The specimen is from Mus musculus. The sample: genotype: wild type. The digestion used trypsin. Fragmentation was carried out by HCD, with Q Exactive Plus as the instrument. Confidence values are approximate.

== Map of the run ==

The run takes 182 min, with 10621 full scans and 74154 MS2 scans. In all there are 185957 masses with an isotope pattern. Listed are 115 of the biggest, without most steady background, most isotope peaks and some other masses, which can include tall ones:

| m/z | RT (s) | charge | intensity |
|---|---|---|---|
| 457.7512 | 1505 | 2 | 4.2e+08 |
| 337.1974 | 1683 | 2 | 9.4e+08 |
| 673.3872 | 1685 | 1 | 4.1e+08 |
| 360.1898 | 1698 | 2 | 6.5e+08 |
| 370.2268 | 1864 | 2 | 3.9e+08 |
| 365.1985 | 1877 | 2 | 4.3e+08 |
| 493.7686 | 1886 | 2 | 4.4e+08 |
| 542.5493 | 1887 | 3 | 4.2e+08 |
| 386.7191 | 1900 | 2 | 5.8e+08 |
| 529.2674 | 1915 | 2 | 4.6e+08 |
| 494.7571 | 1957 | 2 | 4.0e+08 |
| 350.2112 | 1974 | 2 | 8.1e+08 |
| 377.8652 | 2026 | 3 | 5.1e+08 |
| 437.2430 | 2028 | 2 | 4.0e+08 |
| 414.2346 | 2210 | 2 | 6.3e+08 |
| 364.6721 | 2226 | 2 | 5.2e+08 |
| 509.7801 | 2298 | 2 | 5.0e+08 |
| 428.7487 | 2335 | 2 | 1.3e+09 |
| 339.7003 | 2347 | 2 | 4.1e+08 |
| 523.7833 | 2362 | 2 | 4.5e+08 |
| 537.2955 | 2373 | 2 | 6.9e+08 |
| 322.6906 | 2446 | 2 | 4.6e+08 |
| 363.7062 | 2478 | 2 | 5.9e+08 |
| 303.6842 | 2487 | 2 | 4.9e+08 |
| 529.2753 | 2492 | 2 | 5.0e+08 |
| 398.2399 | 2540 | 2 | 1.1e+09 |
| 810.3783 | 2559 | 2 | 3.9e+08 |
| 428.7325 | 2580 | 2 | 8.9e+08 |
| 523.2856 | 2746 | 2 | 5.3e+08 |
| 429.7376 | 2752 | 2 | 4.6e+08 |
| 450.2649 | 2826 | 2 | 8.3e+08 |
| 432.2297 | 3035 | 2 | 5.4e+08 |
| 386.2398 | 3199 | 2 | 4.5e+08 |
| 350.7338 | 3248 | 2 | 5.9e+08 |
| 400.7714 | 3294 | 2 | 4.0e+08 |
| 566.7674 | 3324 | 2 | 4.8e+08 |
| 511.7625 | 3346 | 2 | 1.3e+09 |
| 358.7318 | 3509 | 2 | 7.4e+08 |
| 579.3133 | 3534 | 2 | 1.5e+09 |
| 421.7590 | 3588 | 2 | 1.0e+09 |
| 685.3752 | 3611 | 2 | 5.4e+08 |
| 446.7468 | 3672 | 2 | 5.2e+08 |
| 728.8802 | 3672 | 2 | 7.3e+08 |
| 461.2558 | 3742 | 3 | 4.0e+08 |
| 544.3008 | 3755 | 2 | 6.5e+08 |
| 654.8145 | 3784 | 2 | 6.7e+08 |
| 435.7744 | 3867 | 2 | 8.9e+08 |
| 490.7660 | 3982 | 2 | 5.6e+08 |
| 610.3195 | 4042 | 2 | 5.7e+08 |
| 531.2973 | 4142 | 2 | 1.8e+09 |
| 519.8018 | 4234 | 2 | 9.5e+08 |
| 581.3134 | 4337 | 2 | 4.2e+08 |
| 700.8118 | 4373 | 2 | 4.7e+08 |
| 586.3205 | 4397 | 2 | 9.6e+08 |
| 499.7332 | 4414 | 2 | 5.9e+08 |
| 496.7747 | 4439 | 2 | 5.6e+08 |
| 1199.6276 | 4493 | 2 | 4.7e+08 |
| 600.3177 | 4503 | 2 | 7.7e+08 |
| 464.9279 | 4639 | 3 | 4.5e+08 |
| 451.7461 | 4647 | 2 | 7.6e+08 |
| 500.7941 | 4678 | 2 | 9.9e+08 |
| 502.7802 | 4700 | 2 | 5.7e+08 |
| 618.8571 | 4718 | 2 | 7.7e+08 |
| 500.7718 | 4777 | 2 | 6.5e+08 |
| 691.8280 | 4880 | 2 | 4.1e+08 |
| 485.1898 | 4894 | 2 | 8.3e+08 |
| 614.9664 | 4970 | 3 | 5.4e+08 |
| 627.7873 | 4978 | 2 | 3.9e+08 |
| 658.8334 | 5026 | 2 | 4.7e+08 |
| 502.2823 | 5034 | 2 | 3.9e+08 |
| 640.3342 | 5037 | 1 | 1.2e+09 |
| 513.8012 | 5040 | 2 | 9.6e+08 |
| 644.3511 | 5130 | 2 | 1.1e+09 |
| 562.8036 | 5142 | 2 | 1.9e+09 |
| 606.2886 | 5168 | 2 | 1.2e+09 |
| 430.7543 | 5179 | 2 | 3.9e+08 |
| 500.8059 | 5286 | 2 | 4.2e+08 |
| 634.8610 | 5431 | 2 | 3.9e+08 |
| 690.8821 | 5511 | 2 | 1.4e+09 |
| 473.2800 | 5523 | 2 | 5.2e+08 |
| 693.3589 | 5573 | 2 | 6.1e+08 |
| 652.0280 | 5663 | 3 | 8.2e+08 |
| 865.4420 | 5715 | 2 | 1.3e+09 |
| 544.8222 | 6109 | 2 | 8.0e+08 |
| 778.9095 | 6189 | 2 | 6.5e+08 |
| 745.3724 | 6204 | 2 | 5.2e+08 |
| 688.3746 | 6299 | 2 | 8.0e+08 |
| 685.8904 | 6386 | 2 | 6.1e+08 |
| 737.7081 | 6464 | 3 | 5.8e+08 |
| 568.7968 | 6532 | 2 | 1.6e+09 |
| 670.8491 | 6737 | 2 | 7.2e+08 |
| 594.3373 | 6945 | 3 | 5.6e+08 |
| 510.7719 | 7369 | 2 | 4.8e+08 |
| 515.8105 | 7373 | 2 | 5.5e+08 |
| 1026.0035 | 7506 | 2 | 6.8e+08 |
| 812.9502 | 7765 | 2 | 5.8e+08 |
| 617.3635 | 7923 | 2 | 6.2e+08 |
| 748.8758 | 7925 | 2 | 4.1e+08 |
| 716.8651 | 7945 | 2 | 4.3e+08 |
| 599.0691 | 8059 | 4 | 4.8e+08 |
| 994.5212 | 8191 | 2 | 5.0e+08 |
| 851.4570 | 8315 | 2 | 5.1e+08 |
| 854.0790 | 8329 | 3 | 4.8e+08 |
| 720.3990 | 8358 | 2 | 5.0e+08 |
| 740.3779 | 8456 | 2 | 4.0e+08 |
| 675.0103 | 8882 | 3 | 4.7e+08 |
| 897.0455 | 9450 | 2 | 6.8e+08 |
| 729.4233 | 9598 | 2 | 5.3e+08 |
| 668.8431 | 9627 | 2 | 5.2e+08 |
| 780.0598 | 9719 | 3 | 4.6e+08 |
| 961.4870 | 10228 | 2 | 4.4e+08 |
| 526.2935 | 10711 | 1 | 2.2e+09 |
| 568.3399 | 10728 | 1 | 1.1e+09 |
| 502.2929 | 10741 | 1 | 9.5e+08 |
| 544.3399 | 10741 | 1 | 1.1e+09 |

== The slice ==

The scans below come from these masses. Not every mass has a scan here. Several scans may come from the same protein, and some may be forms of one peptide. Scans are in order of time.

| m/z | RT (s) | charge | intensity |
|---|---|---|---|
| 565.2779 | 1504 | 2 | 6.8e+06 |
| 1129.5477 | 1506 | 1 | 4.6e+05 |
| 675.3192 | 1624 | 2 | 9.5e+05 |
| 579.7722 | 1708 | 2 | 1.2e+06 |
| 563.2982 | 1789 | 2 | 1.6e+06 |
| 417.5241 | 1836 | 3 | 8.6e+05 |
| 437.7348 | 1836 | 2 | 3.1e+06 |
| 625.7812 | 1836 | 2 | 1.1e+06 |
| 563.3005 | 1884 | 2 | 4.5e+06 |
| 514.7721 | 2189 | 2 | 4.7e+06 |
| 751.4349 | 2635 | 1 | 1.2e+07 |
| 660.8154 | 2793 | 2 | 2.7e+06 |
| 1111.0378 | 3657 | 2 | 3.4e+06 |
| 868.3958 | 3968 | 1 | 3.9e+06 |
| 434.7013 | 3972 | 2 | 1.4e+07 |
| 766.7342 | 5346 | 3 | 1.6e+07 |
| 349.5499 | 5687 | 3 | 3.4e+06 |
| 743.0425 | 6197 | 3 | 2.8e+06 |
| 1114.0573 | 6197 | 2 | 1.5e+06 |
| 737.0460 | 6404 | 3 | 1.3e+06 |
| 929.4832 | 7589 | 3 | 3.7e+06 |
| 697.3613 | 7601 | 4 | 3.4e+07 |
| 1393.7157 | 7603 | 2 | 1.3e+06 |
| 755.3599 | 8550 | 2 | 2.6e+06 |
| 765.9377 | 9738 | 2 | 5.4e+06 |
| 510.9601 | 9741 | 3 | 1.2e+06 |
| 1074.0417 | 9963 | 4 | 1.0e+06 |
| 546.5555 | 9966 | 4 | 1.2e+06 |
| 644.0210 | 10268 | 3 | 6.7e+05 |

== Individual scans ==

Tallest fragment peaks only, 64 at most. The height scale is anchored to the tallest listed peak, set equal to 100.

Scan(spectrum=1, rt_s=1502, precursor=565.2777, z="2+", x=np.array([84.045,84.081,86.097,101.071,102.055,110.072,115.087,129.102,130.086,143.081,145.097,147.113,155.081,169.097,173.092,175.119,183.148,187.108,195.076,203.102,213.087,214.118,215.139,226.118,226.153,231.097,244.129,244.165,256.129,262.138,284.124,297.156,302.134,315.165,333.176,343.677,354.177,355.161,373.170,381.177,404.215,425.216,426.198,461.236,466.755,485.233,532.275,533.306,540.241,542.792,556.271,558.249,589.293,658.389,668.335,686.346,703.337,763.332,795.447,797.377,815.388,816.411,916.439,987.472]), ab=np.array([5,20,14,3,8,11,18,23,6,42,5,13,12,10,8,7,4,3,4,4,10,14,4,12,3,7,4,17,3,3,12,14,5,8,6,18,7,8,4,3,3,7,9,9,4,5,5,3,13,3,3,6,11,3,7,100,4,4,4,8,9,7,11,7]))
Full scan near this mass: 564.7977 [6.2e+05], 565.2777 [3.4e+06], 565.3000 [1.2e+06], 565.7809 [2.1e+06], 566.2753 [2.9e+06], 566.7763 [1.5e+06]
Interpreted peaks:
| m/z | ion |
|---|---|
| 147.11 | y1 +K |
| 262.14 | y2 +D |
| 333.18 | y3 +A |
| 404.22 | y4 +A |
| 461.24 | y5 +G |
| 532.28 | y6 +A |
| 589.29 | y7 +G |
| 686.35 | y8 +P |
| 343.68 | y8(2+) |
| 815.39 | y9 +E |
| 916.44 | y10 +T |
| 987.47 | y11 +A |
| 143.08 | b2 +AA |
| 214.12 | b3 +A |
| 315.17 | b4 +T |
| 797.38 | b10 |
| 129.10 | y1-18 |
| 130.09 | y1-17 |
| 244.13 | y2-18 |
| 668.34 | y8-18 |
| 485.23 | y11-18(2+) |
| 297.16 | b4-18 |
| 426.20 | b5-18 |
| 115.09 | a2 |
| 556.27 | precursor-18(2+) |
| 145.10 | int. AT-28 |
| 155.08 | int. PG |
| 173.09 | int. AT |
| 203.10 | int. TE-28 |
| 213.09 | int. TE-18 |
| 226.12 | int. PGA |
| 231.10 | int. TE |
| 284.12 | int. EPG |
| 302.13 | int. ATE |
| 354.18 | int. PGAGA |
| 355.16 | int. EPGA |
| 373.17 | int. AATE |
| 425.22 | int. PGAGAA |
| 84.05 | imm. E-18 |
| 84.08 | imm. K-17 |
| 102.06 | imm. E |
Putative peptide: AAATEPGAGAADK
Chance of being right: 99%

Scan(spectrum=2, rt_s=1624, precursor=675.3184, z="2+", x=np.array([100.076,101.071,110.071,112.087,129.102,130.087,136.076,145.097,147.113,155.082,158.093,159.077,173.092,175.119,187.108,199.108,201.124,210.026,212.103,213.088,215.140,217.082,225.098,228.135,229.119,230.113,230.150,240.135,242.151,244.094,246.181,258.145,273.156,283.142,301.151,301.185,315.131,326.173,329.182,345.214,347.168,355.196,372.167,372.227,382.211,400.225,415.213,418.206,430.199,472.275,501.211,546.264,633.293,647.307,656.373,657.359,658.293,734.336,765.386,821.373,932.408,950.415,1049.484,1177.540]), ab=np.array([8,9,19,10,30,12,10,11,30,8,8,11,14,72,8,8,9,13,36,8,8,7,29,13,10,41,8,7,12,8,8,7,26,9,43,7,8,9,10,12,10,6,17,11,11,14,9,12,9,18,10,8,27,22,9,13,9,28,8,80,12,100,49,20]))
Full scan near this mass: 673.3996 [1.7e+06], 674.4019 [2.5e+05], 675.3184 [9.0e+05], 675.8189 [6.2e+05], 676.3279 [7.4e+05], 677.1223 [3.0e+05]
Interpreted peaks:
| m/z | ion |
|---|---|
| 175.12 | y1 +R |
| 347.17 | y3 +GD |
| 418.21 | y4 +A |
| 546.26 | y5 +Q |
| 633.29 | y6 +S |
| 734.34 | y7 +T |
| 821.37 | y8 +S |
| 950.42 | y9 +E |
| 1049.48 | y10 +V |
| 1177.54 | y12 +GA |
| 173.09 | b2 +AT |
| 230.11 | b3 +G |
| 301.15 | b4 +A |
| 158.09 | y1-17 |
| 932.41 | y9-18 |
| 155.08 | b2-18 |
| 212.10 | b3-18 |
| 283.14 | b4-18 |
| 382.21 | b5-18 |
| 145.10 | a2 |
| 273.16 | a4 |
| 159.08 | int. TG |
| 201.12 | int. VE-28 |
| 217.08 | int. ES |
| 228.14 | int. GAV |
| 229.12 | int. VE |
| 244.09 | int. AGD |
| 329.18 | int. TGAV |
| 101.07 | imm. Q |
| 112.09 | imm. R-17 |
Putative peptide: ATGAVESTSQAGDR
Chance of being right: 99%

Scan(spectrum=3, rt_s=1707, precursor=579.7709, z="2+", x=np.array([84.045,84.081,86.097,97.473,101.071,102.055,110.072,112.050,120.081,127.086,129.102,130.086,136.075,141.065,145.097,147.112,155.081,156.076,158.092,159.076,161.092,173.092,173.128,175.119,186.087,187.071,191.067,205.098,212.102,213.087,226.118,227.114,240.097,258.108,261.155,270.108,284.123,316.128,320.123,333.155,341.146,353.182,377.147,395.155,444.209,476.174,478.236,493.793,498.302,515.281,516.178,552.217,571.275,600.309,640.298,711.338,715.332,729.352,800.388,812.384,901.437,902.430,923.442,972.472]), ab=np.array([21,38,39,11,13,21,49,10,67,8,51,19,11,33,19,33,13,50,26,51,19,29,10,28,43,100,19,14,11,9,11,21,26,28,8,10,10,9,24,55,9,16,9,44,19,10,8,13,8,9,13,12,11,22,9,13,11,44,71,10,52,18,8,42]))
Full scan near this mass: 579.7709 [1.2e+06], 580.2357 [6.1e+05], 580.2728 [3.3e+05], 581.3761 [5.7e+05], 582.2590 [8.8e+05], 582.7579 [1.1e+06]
Interpreted peaks:
| m/z | ion |
|---|---|
| 161.09 | y2 +AA |
| 444.21 | y5 +PGE |
| 600.31 | y6 +R |
| 729.35 | y7 +E |
| 800.39 | y8 +A |
| 901.44 | y9 +T |
| 972.47 | y10 +A |
| 187.07 | b2 +GE |
| 258.11 | b3 +A |
| 715.33 | b7 |
| 812.38 | b8 +P |
| 711.34 | y7-18 |
| 240.10 | b3-18 |
| 341.15 | b4-18 |
| 159.08 | a2 |
| 284.12 | int. PGE |
| 84.05 | imm. E-18 |
| 102.06 | imm. E |
Putative peptide: GEATAERPGEAA
Chance of being right: 99%

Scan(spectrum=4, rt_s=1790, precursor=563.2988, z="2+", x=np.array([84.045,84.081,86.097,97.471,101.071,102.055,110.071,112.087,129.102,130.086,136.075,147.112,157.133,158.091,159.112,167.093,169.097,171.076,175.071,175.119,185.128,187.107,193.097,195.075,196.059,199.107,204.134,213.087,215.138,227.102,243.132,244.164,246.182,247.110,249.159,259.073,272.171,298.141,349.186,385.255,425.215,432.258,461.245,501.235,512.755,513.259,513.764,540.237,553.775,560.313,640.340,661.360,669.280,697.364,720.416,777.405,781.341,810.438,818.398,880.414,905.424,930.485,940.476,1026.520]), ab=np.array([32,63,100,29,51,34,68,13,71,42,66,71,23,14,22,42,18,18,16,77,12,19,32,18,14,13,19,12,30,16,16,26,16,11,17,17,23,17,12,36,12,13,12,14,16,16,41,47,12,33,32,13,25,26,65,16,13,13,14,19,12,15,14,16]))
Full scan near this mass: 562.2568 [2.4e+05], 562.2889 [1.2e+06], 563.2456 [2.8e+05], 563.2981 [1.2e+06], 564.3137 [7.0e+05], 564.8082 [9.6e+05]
Interpreted peaks:
| m/z | ion |
|---|---|
| 147.11 | y1 +K |
| 246.18 | y2 +V |
| 697.36 | y5 +H(cam)QE |
| 349.19 | y5(2+) |
| 810.44 | y6 +L |
| 1026.52 | y8 +SE |
| 513.76 | y8(2+) |
| 187.11 | b2 +VS |
| 880.41 | b7 |
| 129.10 | y1-18 |
| 130.09 | y1-17 |
| 461.25 | y7-18(2+) |
| 169.10 | b2-18 |
| 298.14 | b3-18 |
| 159.11 | a2 |
| 84.05 | imm. E-18 |
| 84.08 | imm. K-17 |
| 86.10 | imm. L/I |
| 101.07 | imm. Q |
| 102.06 | imm. E |
| 110.07 | imm. H |
Putative peptide: VSELH(cam)QEVK
Chance of being right: 40%
Other contenders: VSELHQE(cam)VK (confidence 30%); something else (confidence 30%)

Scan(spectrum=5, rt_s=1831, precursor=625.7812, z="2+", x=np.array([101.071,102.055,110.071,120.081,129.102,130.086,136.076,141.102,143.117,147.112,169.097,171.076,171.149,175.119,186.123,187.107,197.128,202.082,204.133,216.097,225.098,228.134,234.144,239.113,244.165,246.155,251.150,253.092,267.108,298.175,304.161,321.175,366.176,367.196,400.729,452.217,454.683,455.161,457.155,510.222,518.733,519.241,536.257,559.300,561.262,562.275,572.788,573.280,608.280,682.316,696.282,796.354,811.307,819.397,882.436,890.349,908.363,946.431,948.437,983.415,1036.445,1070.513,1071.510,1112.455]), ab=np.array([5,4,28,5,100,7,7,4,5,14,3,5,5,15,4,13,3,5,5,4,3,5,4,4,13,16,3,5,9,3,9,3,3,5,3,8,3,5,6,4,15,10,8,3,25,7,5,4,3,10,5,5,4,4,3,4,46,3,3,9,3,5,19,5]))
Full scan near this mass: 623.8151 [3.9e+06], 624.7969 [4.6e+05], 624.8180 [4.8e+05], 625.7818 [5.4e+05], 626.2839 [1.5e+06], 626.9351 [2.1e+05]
Interpreted peaks:
| m/z | ion |
|---|---|
| 147.11 | y1 +K |
| 234.14 | y2 +S |
| 321.18 | y3 +S |
| 452.22 | y4 +M |
| 696.28 | y6 +ED |
| 811.31 | y7 +D |
| 908.36 | y8 +P |
| 454.68 | y8(2+) |
| 1036.45 | y9 +K |
| 518.73 | y9(2+) |
| 129.10 | y1-18 |
| 130.09 | y1-17 |
| 890.35 | y8-18 |
| 510.22 | y9-17(2+) |
| 187.11 | a2 |
| 457.16 | int. PDED |
| 102.06 | imm. E |
Putative peptide: DVKPDEDMSSK
Chance of being right: 99%

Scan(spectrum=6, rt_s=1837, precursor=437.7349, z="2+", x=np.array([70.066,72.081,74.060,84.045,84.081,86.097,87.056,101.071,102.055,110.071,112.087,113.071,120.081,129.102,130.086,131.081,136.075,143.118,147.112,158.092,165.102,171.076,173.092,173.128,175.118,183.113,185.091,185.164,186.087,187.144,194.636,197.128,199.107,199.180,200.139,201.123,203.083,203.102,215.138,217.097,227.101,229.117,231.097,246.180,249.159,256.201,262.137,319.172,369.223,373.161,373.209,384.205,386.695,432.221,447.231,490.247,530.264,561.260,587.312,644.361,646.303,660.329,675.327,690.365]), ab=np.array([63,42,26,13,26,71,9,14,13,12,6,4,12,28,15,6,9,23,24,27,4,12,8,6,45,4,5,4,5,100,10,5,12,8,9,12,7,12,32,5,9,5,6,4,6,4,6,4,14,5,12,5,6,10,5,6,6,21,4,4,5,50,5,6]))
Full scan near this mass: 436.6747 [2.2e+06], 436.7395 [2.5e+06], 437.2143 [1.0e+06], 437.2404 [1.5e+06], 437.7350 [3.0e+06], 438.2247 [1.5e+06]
Interpreted peaks:
| m/z | ion |
|---|---|
| 175.12 | y1 +R |
| 432.22 | y3 +QE |
| 561.26 | y4 +E |
| 660.33 | y5 +V |
| 215.14 | b2 +TL |
| 158.09 | y1-17 |
| 197.13 | b2-18 |
| 74.06 | a1 |
| 187.14 | a2 |
| 201.12 | int. VE-28 |
| 229.12 | int. VE |
| 72.08 | imm. V |
| 84.05 | imm. E-18 |
| 86.10 | imm. L/I |
| 101.07 | imm. Q |
| 102.06 | imm. E |
| 112.09 | imm. R-17 |
Putative peptide: TLVEQER
Chance of being right: 98%

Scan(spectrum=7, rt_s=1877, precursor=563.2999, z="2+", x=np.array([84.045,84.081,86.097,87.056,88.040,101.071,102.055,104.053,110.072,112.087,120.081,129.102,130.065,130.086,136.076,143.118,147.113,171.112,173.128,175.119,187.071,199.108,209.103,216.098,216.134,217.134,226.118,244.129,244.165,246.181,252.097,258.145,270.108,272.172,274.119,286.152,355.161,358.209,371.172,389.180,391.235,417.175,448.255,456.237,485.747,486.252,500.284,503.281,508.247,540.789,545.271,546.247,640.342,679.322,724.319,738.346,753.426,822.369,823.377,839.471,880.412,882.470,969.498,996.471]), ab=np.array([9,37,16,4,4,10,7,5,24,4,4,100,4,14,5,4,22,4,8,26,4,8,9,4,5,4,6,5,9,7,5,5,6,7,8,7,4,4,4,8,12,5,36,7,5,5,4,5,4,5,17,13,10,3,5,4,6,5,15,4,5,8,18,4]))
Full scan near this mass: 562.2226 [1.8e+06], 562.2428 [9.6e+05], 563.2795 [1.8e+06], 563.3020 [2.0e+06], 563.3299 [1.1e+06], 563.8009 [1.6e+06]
Interpreted peaks:
| m/z | ion |
|---|---|
| 147.11 | y1 +K |
| 246.18 | y2 +V |
| 503.28 | y4 +QE |
| 640.34 | y5 +H |
| 753.43 | y6 +L |
| 882.47 | y7 +E |
| 969.50 | y8 +S |
| 244.13 | b2 +(cam)-VS |
| 486.25 | b4 +EL |
| 880.41 | b7 +HQE |
| 130.09 | y1-17 |
| 226.12 | b2-18 |
| 355.16 | b3-18 |
| 129.10 | a1 |
| 216.13 | a2 |
| 508.25 | int. ELHQ |
| 84.05 | imm. E-18 |
| 84.08 | imm. K-17 |
| 86.10 | imm. L/I |
| 101.07 | imm. Q |
| 102.06 | imm. E |
| 110.07 | imm. H |
Putative peptide: (cam)-VSELHQEVK
Chance of being right: 85%
Other contenders: something else (confidence 15%)

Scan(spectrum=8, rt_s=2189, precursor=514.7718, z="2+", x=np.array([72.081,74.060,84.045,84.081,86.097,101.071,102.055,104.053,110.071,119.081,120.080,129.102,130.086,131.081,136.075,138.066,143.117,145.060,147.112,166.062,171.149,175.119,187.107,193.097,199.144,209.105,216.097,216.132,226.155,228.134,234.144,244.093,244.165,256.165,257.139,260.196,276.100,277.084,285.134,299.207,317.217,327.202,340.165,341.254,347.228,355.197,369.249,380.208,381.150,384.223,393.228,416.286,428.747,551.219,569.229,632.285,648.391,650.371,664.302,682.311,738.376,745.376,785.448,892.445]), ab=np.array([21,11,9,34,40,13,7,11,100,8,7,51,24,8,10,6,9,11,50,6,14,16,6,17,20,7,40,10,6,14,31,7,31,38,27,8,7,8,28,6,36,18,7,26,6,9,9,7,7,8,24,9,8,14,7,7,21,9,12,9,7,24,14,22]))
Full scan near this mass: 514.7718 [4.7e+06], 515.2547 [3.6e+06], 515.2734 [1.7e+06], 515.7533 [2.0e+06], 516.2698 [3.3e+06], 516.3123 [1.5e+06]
Interpreted peaks:
| m/z | ion |
|---|---|
| 147.11 | y1 +K |
| 234.14 | y2 +S |
| 347.23 | y3 +L |
| 648.39 | y6 +STL |
| 785.45 | y7 +H |
| 393.23 | y7(2+) |
| 428.75 | y8(2+) +A |
| 244.09 | b2 +(cam)-DA |
| 381.15 | b3 +H |
| 569.23 | b5 +ST |
| 682.31 | b6 +L |
| 129.10 | y1-18 |
| 130.09 | y1-17 |
| 216.13 | y2-18 |
| 384.22 | y7-18(2+) |
| 551.22 | b5-18 |
| 664.30 | b6-18 |
| 145.06 | a1 |
| 216.10 | a2 |
| 74.06 | imm. T |
| 84.08 | imm. K-17 |
| 86.10 | imm. L/I |
| 110.07 | imm. H |
Putative peptide: (cam)-DAHSTLLSK
Chance of being right: 85%
Other contenders: D(cam)AHSTLLSK (confidence 5%)

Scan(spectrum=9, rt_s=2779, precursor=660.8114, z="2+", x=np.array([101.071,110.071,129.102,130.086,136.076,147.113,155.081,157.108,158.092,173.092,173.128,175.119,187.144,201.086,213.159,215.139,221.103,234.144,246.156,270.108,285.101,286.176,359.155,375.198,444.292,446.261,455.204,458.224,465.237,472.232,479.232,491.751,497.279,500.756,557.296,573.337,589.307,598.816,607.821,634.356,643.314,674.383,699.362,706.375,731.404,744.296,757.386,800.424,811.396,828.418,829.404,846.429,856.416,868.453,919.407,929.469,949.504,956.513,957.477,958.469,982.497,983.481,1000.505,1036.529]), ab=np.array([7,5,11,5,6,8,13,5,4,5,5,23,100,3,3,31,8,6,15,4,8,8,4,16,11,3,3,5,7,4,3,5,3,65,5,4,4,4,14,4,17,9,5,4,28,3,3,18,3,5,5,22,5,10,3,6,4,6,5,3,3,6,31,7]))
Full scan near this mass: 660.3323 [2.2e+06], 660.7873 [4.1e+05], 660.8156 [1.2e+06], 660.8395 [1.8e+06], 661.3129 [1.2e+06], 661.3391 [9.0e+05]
Interpreted peaks:
| m/z | ion |
|---|---|
| 147.11 | y1 +K |
| 234.14 | y2 +S |
| 634.36 | y6 |
| 949.50 | y9 +SEV |
| 1036.53 | y10 +S |
| 285.10 | b2 +M(ox)H |
| 744.30 | b7 |
| 129.10 | y1-18 |
| 130.09 | y1-17 |
| 221.10 | b2-64 |
| 110.07 | imm. H |
Putative peptide: M(ox)HSSEVGPFVSK
Chance of being right: 90%

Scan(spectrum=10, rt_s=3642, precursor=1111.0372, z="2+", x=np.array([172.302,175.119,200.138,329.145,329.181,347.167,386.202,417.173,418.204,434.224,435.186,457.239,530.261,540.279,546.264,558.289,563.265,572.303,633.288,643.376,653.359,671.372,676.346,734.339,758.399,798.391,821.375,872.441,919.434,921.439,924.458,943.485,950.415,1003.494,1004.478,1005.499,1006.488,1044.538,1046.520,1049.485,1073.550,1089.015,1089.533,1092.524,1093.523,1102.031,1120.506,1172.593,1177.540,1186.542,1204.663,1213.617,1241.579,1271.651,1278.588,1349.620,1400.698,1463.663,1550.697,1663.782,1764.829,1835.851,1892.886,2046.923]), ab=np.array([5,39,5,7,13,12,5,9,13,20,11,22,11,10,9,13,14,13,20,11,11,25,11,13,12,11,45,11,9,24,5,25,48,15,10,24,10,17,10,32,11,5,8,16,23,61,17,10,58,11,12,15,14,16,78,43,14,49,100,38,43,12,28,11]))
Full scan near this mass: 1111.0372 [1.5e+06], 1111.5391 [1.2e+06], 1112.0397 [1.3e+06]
Compared with scan 2, the neutral mass is about 871.44 Da heavier. Shared peaks include scan 2's y4, y5, y6, y7, y8, y9, y10 and y12. Shifted by that mass: that scan's b2 to 1044.54 (b11 here), b4 to 1172.59 (b13 here).
Interpreted peaks:
| m/z | ion |
|---|---|
| 175.12 | y1 +R |
| 347.17 | y3 +GD |
| 418.20 | y4 +A |
| 546.26 | y5 +Q |
| 633.29 | y6 +S |
| 734.34 | y7 +T |
| 821.38 | y8 +S |
| 950.42 | y9 +E |
| 1049.49 | y10 +V |
| 1120.51 | y11 +A |
| 1177.54 | y12 +G |
| 1278.59 | y13 +T |
| 1349.62 | y14 +A |
| 1463.66 | y15 +N |
| 1550.70 | y16 +S |
| 1663.78 | y17 +L |
| 1764.83 | y18 +T |
| 1835.85 | y19 +A |
| 1892.89 | y20 +G |
| 200.14 | b2 +KA |
| 329.18 | b3 +E |
| 386.20 | b4 +G |
| 457.24 | b5 +A |
| 558.29 | b6 +T |
| 671.37 | b7 +L |
| 758.40 | b8 +S |
| 872.44 | b9 +N |
| 943.49 | b10 +A |
| 1044.54 | b11 +T |
| 1172.59 | b13 +GA |
| 1271.65 | b14 +V |
| 1400.70 | b15 +E |
| 2046.92 | b22 |
| 540.28 | b6-18 |
| 653.36 | b7-18 |
| 643.38 | a7 |
| 1102.03 | precursor-18(2+) |
| 329.15 | int. AEGA |
Putative peptide: KAEGATLSNATGAVESTSQAGDR
Chance of being right: 99%

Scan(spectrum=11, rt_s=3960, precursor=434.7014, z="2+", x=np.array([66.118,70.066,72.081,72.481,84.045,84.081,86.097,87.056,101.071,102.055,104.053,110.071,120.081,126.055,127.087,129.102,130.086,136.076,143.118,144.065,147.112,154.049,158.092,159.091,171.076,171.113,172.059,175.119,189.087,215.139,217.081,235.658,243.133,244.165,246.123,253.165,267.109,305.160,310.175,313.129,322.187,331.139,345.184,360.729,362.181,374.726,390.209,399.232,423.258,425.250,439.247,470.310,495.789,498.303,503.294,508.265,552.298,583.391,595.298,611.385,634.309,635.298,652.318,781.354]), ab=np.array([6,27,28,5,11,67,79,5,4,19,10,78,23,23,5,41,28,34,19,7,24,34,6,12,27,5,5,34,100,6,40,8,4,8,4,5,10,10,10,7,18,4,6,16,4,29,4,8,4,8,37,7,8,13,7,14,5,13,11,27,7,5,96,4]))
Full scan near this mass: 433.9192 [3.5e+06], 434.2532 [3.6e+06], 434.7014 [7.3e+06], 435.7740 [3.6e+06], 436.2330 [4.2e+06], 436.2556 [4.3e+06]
Interpreted peaks:
| m/z | ion |
|---|---|
| 175.12 | y1 +R |
| 322.19 | y2 +F |
| 508.27 | y3 +W |
| 595.30 | y4 +S |
| 652.32 | y5 +G |
| 781.35 | y6 +E |
| 217.08 | b2 +SE |
| 158.09 | y1-17 |
| 305.16 | y2-17 |
| 634.31 | y5-18 |
| 635.30 | y5-17 |
| 189.09 | a2 |
| 313.13 | int. GSW-18 |
| 331.14 | int. GSW |
| 84.05 | imm. E-18 |
| 102.06 | imm. E |
| 120.08 | imm. F |
| 159.09 | imm. W |
Putative peptide: SEGSWFR
Chance of being right: 99%

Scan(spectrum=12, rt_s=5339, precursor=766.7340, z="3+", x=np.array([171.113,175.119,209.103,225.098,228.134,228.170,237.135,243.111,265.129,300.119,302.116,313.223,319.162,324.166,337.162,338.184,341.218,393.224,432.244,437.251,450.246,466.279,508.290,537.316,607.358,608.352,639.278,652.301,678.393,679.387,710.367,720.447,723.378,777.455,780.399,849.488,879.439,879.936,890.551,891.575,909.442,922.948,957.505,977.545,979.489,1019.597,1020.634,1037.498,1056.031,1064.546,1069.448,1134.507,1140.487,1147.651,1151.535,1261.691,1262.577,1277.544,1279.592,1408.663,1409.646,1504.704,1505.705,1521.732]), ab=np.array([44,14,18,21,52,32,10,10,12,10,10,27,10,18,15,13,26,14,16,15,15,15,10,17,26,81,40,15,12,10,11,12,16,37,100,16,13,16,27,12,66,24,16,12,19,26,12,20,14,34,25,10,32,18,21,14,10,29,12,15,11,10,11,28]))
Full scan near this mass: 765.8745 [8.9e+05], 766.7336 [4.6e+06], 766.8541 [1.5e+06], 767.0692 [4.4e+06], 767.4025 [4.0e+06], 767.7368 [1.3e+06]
Interpreted peaks:
| m/z | ion |
|---|---|
| 466.28 | y3 +YRK |
| 537.32 | y4 +A |
| 608.35 | y5 +A |
| 723.38 | y6 +D |
| 780.40 | y7 +G |
| 909.44 | y8 +E |
| 1037.50 | y9 +Q |
| 1151.54 | y10 +N |
| 1279.59 | y11 +Q |
| 1408.66 | y12 +E |
| 1521.73 | y13 +L |
| 879.44 | y15(2+) +HV |
| 922.95 | y16(2+) +S |
| 979.49 | y17(2+) +I |
| 1064.55 | y19(2+) +GL |
| 171.11 | b2 +AV |
| 228.13 | b3 +G |
| 341.22 | b4 +L |
| 678.39 | b7 +ISH |
| 777.46 | b8 +V |
| 890.55 | b9 +L |
| 1019.60 | b10 +E |
| 1147.65 | b11 +Q |
| 1261.69 | b12 +N |
| 1134.51 | y10-17 |
| 1262.58 | y11-17 |
| 1504.70 | y13-17 |
| 1056.03 | y19-17(2+) |
| 313.22 | a4 |
| 225.10 | int. SH |
| 237.14 | int. HV |
| 243.11 | int. QN |
| 324.17 | int. SHV |
| 338.18 | int. ISH |
| 437.25 | int. ISHV |
| 879.94 | y15(2+)+i |
| 1505.71 | y13-17+i |
Putative peptide: AVGLISHVLEQNQEGDAAYRK
Chance of being right: 99%

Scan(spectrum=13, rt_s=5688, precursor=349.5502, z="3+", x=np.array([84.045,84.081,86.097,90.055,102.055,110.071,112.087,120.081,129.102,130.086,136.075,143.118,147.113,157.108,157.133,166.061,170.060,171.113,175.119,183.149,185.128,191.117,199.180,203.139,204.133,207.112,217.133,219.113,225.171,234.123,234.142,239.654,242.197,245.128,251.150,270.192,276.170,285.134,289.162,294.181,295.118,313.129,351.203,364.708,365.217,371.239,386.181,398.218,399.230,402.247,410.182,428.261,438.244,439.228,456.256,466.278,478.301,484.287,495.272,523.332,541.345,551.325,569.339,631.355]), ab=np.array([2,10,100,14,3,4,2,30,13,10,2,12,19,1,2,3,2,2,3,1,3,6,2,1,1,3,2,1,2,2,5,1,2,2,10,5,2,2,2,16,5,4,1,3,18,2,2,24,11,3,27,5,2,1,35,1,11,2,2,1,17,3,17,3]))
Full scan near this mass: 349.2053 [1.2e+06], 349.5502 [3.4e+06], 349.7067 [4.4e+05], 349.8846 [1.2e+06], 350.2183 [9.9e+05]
Interpreted peaks:
| m/z | ion |
|---|---|
| 147.11 | y1 +K |
| 294.18 | y2 +F |
| 365.22 | y3 +A |
| 478.30 | y4 +L |
| 239.65 | y4(2+) |
| 270.19 | b2 +RL |
| 399.23 | b3 +E |
| 456.26 | b4 +G |
| 569.34 | b5 +L |
| 129.10 | y1-18 |
| 130.09 | y1-17 |
| 191.12 | b3-18(2+) |
| 438.24 | b4-18 |
| 439.23 | b4-17 |
| 551.33 | b5-18 |
| 276.17 | b5-18(2+) |
| 242.20 | a2 |
| 371.24 | a3 |
| 428.26 | a4 |
| 541.35 | a5 |
| 143.12 | int. GL-28 |
| 157.13 | int. LA-28 |
| 171.11 | int. GL |
| 185.13 | int. LA |
| 219.11 | int. AF |
| 84.05 | imm. E-18 |
| 84.08 | imm. K-17 |
| 86.10 | imm. L/I |
| 102.06 | imm. E |
| 112.09 | imm. R-17 |
| 120.08 | imm. F |
Putative peptide: RLEGLLAFK
Chance of being right: 99%

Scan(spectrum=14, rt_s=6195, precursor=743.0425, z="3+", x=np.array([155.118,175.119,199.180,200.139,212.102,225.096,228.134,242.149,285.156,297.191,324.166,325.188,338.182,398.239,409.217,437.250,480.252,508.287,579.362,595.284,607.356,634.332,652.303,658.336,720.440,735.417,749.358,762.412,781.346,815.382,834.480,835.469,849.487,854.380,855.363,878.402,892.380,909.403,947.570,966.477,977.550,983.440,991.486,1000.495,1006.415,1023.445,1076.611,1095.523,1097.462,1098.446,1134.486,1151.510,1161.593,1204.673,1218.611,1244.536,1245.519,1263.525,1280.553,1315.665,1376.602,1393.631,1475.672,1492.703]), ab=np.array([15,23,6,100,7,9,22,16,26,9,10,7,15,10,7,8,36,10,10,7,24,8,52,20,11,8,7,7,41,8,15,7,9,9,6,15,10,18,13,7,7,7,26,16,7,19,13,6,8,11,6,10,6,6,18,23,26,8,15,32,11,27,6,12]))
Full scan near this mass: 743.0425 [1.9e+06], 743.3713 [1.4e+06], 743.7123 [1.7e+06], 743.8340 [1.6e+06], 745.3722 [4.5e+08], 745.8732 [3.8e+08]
Interpreted peaks:
| m/z | ion |
|---|---|
| 175.12 | y1 +R |
| 338.18 | y2 +Y |
| 409.22 | y3 +A |
| 480.25 | y4 +A |
| 595.28 | y5 +D |
| 652.30 | y6 +G |
| 781.35 | y7 +E |
| 909.40 | y8 +Q |
| 1023.45 | y9 +N |
| 1151.51 | y10 +Q |
| 1280.55 | y11 +E |
| 1393.63 | y12 +L |
| 1492.70 | y13 +V |
| 815.38 | y14(2+) +H |
| 1000.50 | y18(2+) |
| 228.13 | b2 +(cam)-AV |
| 285.16 | b3 +G |
| 398.24 | b4 +L |
| 735.42 | b7 +ISH |
| 834.48 | b8 +V |
| 947.57 | b9 +L |
| 1076.61 | b10 +E |
| 1204.67 | b11 +Q |
| 892.38 | y8-17 |
| 1006.42 | y9-17 |
| 1134.49 | y10-17 |
| 1263.53 | y11-17 |
| 1376.60 | y12-17 |
| 1475.67 | y13-17 |
| 991.49 | y18-18(2+) |
| 200.14 | a2 |
| 225.10 | int. SH |
| 324.17 | int. SHV |
| 437.25 | int. ISHV |
Putative peptide: (cam)-AVGLISHVLEQNQEGDAAYR
Chance of being right: 60%
Other contenders: something else (confidence 40%)

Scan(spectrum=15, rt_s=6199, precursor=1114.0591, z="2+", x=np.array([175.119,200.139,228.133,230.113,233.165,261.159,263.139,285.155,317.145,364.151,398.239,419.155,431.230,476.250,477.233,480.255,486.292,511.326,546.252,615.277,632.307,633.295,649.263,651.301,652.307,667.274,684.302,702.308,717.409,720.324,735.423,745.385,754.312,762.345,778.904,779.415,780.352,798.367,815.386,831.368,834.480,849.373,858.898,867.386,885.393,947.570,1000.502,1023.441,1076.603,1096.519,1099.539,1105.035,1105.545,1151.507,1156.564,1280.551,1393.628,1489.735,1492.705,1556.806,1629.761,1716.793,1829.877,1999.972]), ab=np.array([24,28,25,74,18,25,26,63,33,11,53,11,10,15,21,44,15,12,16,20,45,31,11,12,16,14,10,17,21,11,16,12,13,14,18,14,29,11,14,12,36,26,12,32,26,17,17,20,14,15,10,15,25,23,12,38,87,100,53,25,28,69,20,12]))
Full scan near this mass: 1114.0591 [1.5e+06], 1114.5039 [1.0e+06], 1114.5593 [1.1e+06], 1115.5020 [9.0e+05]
Interpreted peaks:
| m/z | ion |
|---|---|
| 175.12 | y1 +R |
| 480.26 | y4 +AAY |
| 652.31 | y6 +GD |
| 1023.44 | y9 +NQE |
| 1151.51 | y10 +Q |
| 1280.55 | y11 +E |
| 1393.63 | y12 +L |
| 1492.71 | y13 +V |
| 1629.76 | y14 +H |
| 815.39 | y14(2+) |
| 1716.79 | y15 +S |
| 858.90 | y15(2+) |
| 1829.88 | y16 +I |
| 1999.97 | y18 +GL |
| 1000.50 | y18(2+) |
| 228.13 | b2 +(cam)-AV |
| 285.16 | b3 +G |
| 398.24 | b4 +L |
| 511.33 | b5 +I |
| 735.42 | b7 +SH |
| 834.48 | b8 +V |
| 947.57 | b9 +L |
| 1076.60 | b10 +E |
| 717.41 | b7-18 |
| 779.42 | b14-18(2+) |
| 200.14 | a2 |
| 1105.04 | precursor-18(2+) |
| 1105.55 | precursor-17(2+) |
Putative peptide: (cam)-AVGLISHVLEQNQEGDAAYR
Chance of being right: 60%
Other contenders: something else (confidence 40%)

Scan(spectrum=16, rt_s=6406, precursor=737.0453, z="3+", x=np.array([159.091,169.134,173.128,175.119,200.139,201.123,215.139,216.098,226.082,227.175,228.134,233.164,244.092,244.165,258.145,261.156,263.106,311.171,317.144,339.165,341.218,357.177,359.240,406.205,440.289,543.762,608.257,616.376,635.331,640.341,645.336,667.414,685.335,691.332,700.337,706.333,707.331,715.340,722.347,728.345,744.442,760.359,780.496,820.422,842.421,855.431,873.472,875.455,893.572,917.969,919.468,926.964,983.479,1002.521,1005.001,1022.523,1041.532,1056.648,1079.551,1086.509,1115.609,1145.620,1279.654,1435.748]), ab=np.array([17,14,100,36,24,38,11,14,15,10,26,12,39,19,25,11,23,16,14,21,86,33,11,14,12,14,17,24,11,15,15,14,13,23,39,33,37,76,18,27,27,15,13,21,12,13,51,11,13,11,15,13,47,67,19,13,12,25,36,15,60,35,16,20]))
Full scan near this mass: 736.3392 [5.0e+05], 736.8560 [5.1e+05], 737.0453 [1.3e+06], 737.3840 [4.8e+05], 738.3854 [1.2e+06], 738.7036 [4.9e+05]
Interpreted peaks:
| m/z | ion |
|---|---|
| 261.16 | y2 +NK |
| 640.34 | y5 +HEL |
| 1079.55 | y9 |
| 1279.65 | y11 +SL |
| 926.96 | y16(2+) |
| 1005.00 | y18(2+) +GV |
| 201.12 | b2 +SL |
| 258.15 | b3 +G |
| 173.13 | a2 |
Putative peptide: SLGVSTTFHSLPNLN(deam)HELNK
Chance of being right: 45%
Other contenders: SLGVSTTFHSLPN(deam)LNHELNK (confidence 35%); something else (confidence 20%)

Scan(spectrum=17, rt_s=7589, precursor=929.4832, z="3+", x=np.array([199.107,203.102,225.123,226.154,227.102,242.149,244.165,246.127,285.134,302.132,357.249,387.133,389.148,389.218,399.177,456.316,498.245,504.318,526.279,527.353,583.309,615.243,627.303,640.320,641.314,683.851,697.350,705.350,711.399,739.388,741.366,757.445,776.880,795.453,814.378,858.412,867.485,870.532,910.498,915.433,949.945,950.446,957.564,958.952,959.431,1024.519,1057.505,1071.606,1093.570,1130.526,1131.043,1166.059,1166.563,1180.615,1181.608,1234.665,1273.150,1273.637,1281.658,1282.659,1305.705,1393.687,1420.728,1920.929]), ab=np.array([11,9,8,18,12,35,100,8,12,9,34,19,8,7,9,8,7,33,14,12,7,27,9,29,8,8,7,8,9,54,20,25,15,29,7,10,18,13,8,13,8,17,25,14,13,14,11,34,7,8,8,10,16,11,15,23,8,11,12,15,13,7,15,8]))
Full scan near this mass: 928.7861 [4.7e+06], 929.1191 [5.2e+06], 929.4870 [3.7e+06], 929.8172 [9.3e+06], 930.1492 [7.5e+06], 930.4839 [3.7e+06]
Interpreted peaks:
| m/z | ion |
|---|---|
| 244.17 | y2 +PK |
| 357.25 | y3 +L |
| 456.32 | y4 +V |
| 527.35 | y5 +A |
| 757.45 | y7 +TE |
| 870.53 | y8 +L |
| 957.56 | y9 +S |
| 1071.61 | y10 +N |
| 1234.67 | y11 +Y |
| 1305.71 | y12 +A |
| 1420.73 | y13 +D |
| 1024.52 | y18(2+) |
| 1273.15 | y22(2+) |
| 242.15 | b2 +IQ |
| 389.22 | b3 +F |
| 526.28 | b4 +H |
| 640.32 | b5 +N |
| 739.39 | b6 +V |
| 867.49 | b7 +K |
| 1093.57 | b9 +PE |
| 627.30 | b10(2+) +C(cam) |
| 683.85 | b11(2+) +L |
| 741.37 | b12(2+) +D |
| 776.88 | b13(2+) +A |
| 858.41 | b14(2+) +Y |
| 915.43 | b15(2+) +N |
| 958.95 | b16(2+) +S |
| 1130.53 | b19(2+) +LTE |
| 1166.06 | b20(2+) +A |
| 226.15 | y2-18 |
| 225.12 | b2-17 |
| 949.95 | b16-18(2+) |
| 950.45 | b16-17(2+) |
| 1057.51 | b18-17(2+) |
| 199.11 | int. PE-28 |
| 227.10 | int. PE |
| 285.13 | int. FH |
| 302.13 | int. TEA |
| 387.13 | int. PEC(cam) |
| 389.15 | int. C(cam)LD |
| 399.18 | int. FHN |
| 498.25 | int. FHNV |
| 615.24 | int. PEC(cam)LD |
| 1166.56 | b20(2+)+i |
Putative peptide: IQFHNVKPEC(cam)LDAYNSLTEAVLPK
Chance of being right: 90%

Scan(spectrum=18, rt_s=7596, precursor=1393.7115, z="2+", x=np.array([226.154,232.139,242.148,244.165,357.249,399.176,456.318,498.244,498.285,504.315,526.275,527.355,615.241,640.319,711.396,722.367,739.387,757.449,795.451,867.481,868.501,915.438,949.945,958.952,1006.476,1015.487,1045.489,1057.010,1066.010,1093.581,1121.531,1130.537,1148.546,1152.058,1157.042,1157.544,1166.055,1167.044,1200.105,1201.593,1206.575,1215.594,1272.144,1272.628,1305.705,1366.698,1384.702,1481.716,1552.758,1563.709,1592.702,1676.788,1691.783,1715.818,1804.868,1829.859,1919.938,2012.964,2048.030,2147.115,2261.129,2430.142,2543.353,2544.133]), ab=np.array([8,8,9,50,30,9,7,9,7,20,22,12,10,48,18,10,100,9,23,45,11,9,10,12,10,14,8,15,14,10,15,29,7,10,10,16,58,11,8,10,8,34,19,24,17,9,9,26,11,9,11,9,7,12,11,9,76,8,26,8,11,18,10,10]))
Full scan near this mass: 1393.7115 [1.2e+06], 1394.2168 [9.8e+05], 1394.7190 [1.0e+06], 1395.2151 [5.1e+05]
The same neutral mass as scan 17, at another charge and at about the same time. The peaks in common include that scan's b19(2+), b20(2+), y2, y3, y4, y5, y7 and y12.
Interpreted peaks:
| m/z | ion |
|---|---|
| 244.17 | y2 +PK |
| 357.25 | y3 +L |
| 456.32 | y4 +V |
| 527.36 | y5 +A |
| 757.45 | y7 +TE |
| 1305.71 | y12 |
| 1919.94 | y17 |
| 2048.03 | y18 +K |
| 2147.12 | y19 +V |
| 2261.13 | y20 +N |
| 242.15 | b2 +IQ |
| 526.28 | b4 +FH |
| 640.32 | b5 +N |
| 739.39 | b6 +V |
| 867.48 | b7 +K |
| 1093.58 | b9 +PE |
| 1366.70 | b11 +C(cam)L |
| 1481.72 | b12 +D |
| 1552.76 | b13 +A |
| 1715.82 | b14 +Y |
| 1829.86 | b15 +N |
| 915.44 | b15(2+) |
| 958.95 | b16(2+) +S |
| 1015.49 | b17(2+) +L |
| 1066.01 | b18(2+) +T |
| 1130.54 | b19(2+) +E |
| 1166.06 | b20(2+) +A |
| 2430.14 | b21 +V |
| 1215.59 | b21(2+) |
| 1272.14 | b22(2+) +L |
| 226.15 | y2-18 |
| 1804.87 | y16-18 |
| 722.37 | b6-17 |
| 949.95 | b16-18(2+) |
| 2012.96 | b17-17 |
| 1006.48 | b17-18(2+) |
| 1057.01 | b18-18(2+) |
| 1121.53 | b19-18(2+) |
| 1157.04 | b20-18(2+) |
| 1157.54 | b20-17(2+) |
| 1206.58 | b21-18(2+) |
| 498.29 | a4 |
| 711.40 | a6 |
| 1384.70 | precursor-18(2+) |
| 399.18 | int. FHN |
| 498.24 | int. FHNV |
| 615.24 | int. PEC(cam)LD |
Putative peptide: IQFHNVKPEC(cam)LDAYNSLTEAVLPK
Chance of being right: 99%

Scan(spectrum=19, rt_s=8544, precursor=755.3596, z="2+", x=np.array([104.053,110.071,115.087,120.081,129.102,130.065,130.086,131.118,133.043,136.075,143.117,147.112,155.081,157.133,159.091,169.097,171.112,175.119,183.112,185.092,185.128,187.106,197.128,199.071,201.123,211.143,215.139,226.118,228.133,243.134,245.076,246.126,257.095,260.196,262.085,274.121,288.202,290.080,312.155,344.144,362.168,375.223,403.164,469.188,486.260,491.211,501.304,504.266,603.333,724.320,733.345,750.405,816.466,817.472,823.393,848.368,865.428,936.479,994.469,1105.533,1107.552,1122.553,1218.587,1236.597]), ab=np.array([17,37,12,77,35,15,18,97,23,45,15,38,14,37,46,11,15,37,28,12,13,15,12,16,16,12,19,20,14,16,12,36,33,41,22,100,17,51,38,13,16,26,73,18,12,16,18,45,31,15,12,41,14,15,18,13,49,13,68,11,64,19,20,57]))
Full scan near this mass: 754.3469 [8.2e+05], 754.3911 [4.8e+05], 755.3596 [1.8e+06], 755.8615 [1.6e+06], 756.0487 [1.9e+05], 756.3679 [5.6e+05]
Interpreted peaks:
| m/z | ion |
|---|---|
| 147.11 | y1 +K |
| 260.20 | y2 +L |
| 375.22 | y3 +D |
| 504.27 | y4 +E |
| 603.33 | y5 +V |
| 750.41 | y6 +F |
| 865.43 | y7 +D |
| 994.47 | y8 +E |
| 1107.55 | y9 +L |
| 1236.60 | y10 +E |
| 274.12 | b2 +LC(cam) |
| 403.16 | b3 +E |
| 129.10 | y1-18 |
| 130.09 | y1-17 |
| 1218.59 | y10-18 |
| 246.13 | a2 |
| 215.14 | int. EL-28 |
| 243.13 | int. EL |
| 245.08 | int. ED |
| 262.09 | int. C(cam)E-28 |
| 290.08 | int. C(cam)E |
| 344.14 | int. VED |
| 362.17 | int. DFV |
| 491.21 | int. EDFV |
| 120.08 | imm. F |
| 133.04 | imm. C(cam) |
Putative peptide: LC(cam)ELEDFVEDLK
Chance of being right: 99%

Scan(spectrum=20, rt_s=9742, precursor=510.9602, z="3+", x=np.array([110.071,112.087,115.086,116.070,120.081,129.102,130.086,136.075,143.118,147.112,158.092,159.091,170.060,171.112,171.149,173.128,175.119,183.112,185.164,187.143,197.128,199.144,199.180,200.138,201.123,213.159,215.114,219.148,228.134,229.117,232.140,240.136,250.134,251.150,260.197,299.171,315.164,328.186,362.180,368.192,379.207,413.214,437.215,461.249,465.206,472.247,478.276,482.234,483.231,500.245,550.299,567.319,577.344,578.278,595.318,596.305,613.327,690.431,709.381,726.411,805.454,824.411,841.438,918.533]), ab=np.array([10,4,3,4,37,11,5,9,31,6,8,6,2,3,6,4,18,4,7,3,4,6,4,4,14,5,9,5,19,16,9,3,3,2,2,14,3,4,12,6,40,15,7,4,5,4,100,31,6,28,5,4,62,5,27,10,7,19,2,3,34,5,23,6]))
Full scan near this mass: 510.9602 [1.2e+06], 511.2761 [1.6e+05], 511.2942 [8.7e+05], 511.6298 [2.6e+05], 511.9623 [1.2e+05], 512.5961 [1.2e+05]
Interpreted peaks:
| m/z | ion |
|---|---|
| 147.11 | y1 +K |
| 805.45 | y7 |
| 918.53 | y8 +I |
| 229.12 | b3(2+) +RHY |
| 613.33 | b4 +R |
| 726.41 | b5 +I |
| 129.10 | y1-18 |
| 130.09 | y1-17 |
| 595.32 | b4-18 |
| 596.31 | b4-17 |
| 709.38 | b5-17 |
| 110.07 | imm. H |
| 112.09 | imm. R-17 |
| 120.08 | imm. F |
| 136.08 | imm. Y |
Putative peptide: RHYRIGLNLFNK
Chance of being right: 90%

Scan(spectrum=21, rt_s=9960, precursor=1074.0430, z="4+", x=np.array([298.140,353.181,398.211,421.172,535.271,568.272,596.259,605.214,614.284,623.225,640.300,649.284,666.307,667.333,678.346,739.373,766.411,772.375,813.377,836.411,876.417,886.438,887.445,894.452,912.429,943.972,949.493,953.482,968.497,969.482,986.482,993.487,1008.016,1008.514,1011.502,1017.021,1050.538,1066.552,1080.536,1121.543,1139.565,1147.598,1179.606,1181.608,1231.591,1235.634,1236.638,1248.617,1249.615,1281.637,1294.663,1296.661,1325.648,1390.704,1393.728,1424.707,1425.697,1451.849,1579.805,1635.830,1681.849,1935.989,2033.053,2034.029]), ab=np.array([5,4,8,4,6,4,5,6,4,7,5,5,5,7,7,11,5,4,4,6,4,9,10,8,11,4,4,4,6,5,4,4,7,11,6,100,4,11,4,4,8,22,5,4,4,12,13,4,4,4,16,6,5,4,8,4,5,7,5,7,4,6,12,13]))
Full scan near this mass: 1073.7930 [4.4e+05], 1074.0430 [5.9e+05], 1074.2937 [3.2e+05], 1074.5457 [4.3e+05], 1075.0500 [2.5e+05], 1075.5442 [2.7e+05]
Interpreted peaks: nothing assigned
Putative peptide: no reliable match

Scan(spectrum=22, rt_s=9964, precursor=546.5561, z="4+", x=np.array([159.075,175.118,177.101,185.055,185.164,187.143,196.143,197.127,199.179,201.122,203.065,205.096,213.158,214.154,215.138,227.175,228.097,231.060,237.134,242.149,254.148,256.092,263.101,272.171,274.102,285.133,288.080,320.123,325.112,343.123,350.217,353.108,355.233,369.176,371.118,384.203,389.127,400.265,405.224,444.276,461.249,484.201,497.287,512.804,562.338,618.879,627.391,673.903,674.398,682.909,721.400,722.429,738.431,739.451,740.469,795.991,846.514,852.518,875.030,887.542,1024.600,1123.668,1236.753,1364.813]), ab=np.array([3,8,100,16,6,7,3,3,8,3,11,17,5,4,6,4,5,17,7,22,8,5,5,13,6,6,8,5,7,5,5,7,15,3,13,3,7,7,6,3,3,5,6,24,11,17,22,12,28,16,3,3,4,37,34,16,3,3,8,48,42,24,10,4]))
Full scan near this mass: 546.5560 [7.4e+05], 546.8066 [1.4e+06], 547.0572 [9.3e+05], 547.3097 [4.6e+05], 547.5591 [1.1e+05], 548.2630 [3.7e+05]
Interpreted peaks:
| m/z | ion |
|---|---|
| 175.12 | y1 +R |
| 272.17 | y2 +P |
| 400.27 | y3 +K |
| 627.39 | y5 +LN |
| 740.47 | y6 +L |
| 887.54 | y7 +F |
| 444.28 | y7(2+) |
| 1024.60 | y8 +H |
| 512.80 | y8(2+) |
| 1123.67 | y9 +V |
| 562.34 | y9(2+) |
| 1236.75 | y10 +I |
| 618.88 | y10(2+) |
| 1364.81 | y11 +Q |
| 682.91 | y11(2+) |
| 739.45 | y12(2+) +L |
| 795.99 | y13(2+) +L |
| 846.51 | y14(2+) +T |
| 875.03 | y15(2+) +G |
| 205.10 | b2 +GF |
| 320.12 | b3 +D |
| 674.40 | y11-17(2+) |
| 177.10 | a2 |
| 159.08 | int. GT |
| 185.16 | int. IV-28 |
| 187.14 | int. TL-28 |
| 197.13 | int. TL-18 |
| 199.18 | int. LL-28 |
| 203.07 | int. DD-28 |
| 213.16 | int. IV |
| 214.15 | int. LQ-28 |
| 215.14 | int. TL |
| 227.18 | int. LL |
| 231.06 | int. DD |
| 237.13 | int. VH |
| 242.15 | int. LQ |
| 256.09 | int. DGT-18 |
| 263.10 | int. FD |
| 274.10 | int. DGT |
| 285.13 | int. HF |
| 288.08 | int. DDG |
| 350.22 | int. IVH |
| 355.23 | int. LLQ |
| 384.20 | int. VHF |
| 389.13 | int. DDGT |
| 497.29 | int. IVHF |
Putative peptide: GFDDGTLLQIVHFLLNKPR
Chance of being right: 99%

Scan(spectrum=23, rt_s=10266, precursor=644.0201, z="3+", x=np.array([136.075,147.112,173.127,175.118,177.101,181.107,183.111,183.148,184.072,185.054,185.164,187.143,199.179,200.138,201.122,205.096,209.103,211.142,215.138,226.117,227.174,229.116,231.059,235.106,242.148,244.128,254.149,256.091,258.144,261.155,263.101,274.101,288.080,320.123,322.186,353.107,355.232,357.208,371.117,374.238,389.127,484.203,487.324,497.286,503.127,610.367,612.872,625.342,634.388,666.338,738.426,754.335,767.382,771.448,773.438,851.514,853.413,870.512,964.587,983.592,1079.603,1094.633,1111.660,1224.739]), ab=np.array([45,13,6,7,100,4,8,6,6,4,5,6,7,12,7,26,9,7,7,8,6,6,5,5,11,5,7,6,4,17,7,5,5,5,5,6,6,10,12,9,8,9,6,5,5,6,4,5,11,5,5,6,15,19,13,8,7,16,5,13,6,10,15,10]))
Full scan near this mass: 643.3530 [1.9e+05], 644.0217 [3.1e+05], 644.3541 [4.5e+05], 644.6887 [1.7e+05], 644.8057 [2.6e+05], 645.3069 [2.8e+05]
Relative to scan 22, this peptide measures about 253.16 Da lighter. Recurring here: scan 22's b2 and b3. Moved by the same mass: scan 22's y3 to 147.11 (y1 here), y5 to 374.24 (y3 here), y6 to 487.32 (y4 here), y7 to 634.39 (y5 here), y8 to 771.45 (y6 here).
Interpreted peaks:
| m/z | ion |
|---|---|
| 147.11 | y1 +K |
| 261.16 | y2 +N |
| 374.24 | y3 +L |
| 487.32 | y4 +L |
| 634.39 | y5 +F |
| 771.45 | y6 +H |
| 870.51 | y7 +V |
| 983.59 | y8 +I |
| 1111.66 | y9 +Q |
| 1224.74 | y10 +L |
| 612.87 | y10(2+) |
| 205.10 | b2 +GF |
| 320.12 | b3 +D |
| 244.13 | y2-17 |
| 357.21 | y3-17 |
| 1094.63 | y9-17 |
| 177.10 | a2 |
| 187.14 | int. TL-28 |
| 199.18 | int. LL-28 |
| 215.14 | int. TL |
| 227.17 | int. LL |
| 231.06 | int. DD |
| 235.11 | int. FD-28 |
| 242.15 | int. LQ |
| 256.09 | int. DGT-18 |
| 263.10 | int. FD |
| 274.10 | int. DGT |
| 288.08 | int. DDG |
| 355.23 | int. LLQ |
| 389.13 | int. DDGT |
| 497.29 | int. IVHF |
Putative peptide: GFDDGTLLQIVHFLLNK
Chance of being right: 99%

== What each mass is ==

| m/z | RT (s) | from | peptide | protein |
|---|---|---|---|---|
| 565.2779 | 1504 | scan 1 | AAATEPGAGAADK | Marcks |
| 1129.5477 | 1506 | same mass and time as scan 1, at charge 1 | AAATEPGAGAADK | Marcks |
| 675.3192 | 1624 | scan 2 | ATGAVESTSQAGDR | Pacsin1 |
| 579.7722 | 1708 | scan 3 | GEATAERPGEAA | Marcks |
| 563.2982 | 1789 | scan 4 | VSELH(cam)QEVK (only a guess) | Pacsin1, if the peptide is right |
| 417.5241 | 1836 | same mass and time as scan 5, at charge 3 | DVKPDEDMSSK | Skt |
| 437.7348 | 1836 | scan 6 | TLVEQER | Skt |
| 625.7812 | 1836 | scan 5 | DVKPDEDMSSK | Skt |
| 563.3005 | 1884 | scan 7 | (cam)-VSELHQEVK | Pacsin1 |
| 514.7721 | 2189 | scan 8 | (cam)-DAHSTLLSK (site uncertain) | Nipsnap1 |
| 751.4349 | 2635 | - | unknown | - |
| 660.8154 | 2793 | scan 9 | M(ox)HSSEVGPFVSK | Auh |
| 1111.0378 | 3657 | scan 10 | KAEGATLSNATGAVESTSQAGDR | Pacsin1 |
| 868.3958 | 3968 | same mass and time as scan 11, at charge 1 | SEGSWFR | Nipsnap1 |
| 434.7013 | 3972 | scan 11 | SEGSWFR | Nipsnap1 |
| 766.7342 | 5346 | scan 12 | AVGLISHVLEQNQEGDAAYRK | Auh |
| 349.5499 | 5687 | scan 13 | RLEGLLAFK | Auh |
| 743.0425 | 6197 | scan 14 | (cam)-AVGLISHVLEQNQEGDAAYR (uncertain) | Auh, if the peptide is right |
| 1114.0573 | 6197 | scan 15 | (cam)-AVGLISHVLEQNQEGDAAYR (uncertain) | Auh, if the peptide is right |
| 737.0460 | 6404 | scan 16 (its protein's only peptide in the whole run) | SLGVSTTFHSLPNLN(deam)HELNK (only a guess) | Lyplal1, if the peptide is right (rests on one peptide) |
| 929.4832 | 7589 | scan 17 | IQFHNVKPEC(cam)LDAYNSLTEAVLPK | Nipsnap1 |
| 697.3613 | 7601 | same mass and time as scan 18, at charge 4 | IQFHNVKPEC(cam)LDAYNSLTEAVLPK | Nipsnap1 |
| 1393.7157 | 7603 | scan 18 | IQFHNVKPEC(cam)LDAYNSLTEAVLPK | Nipsnap1 |
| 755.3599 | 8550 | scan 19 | LC(cam)ELEDFVEDLK | Skt |
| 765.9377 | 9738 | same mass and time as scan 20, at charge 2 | RHYRIGLNLFNK | Iqsec1 (or a close relative) |
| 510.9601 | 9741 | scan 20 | RHYRIGLNLFNK | Iqsec1 (or a close relative) |
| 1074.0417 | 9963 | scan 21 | unknown | - |
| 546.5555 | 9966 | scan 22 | GFDDGTLLQIVHFLLNKPR | Mrps30 |
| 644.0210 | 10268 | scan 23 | GFDDGTLLQIVHFLLNK | Mrps30 |

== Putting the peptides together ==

- Scans 1 and 3: 2 peptides of Myristoylated alanine-rich C-kinase substrate (Marcks, P26645). These scans cover residues 12-23 and 89-101 of its 309 residues.
- Scans 2, 7 and 10: 3 peptides of Protein kinase C and casein kinase substrate in neurons protein 1 (Pacsin1, Q61644). These scans cover residues 91-99 and 319-341 of its 441 residues. Scan 4 may belong here too.
- Scans 5, 6 and 19: 3 peptides of Sickle tail protein (Skt, A2AQ25). These scans cover residues 372-382, 705-711 and 725-736 of its 1946 residues.
- Scans 8, 11, 17 and 18: 3 peptides of Protein NipSnap homolog 1 (Nipsnap1, O55125). These scans cover residues 39-45, 57-65 and 74-97 of its 284 residues.
- Scans 9, 12 and 13: 3 peptides of Methylglutaconyl-CoA hydratase, mitochondrial (Auh, Q9JLZ3). These scans cover residues 124-135, 225-245 and 296-304 of its 314 residues. Scans 14 and 15 may belong here too.
- Scans 22 and 23: 2 peptides of Large ribosomal subunit protein mL65 (Mrps30, Q9D0G0). These scans cover residues 406-424 of its 442 residues.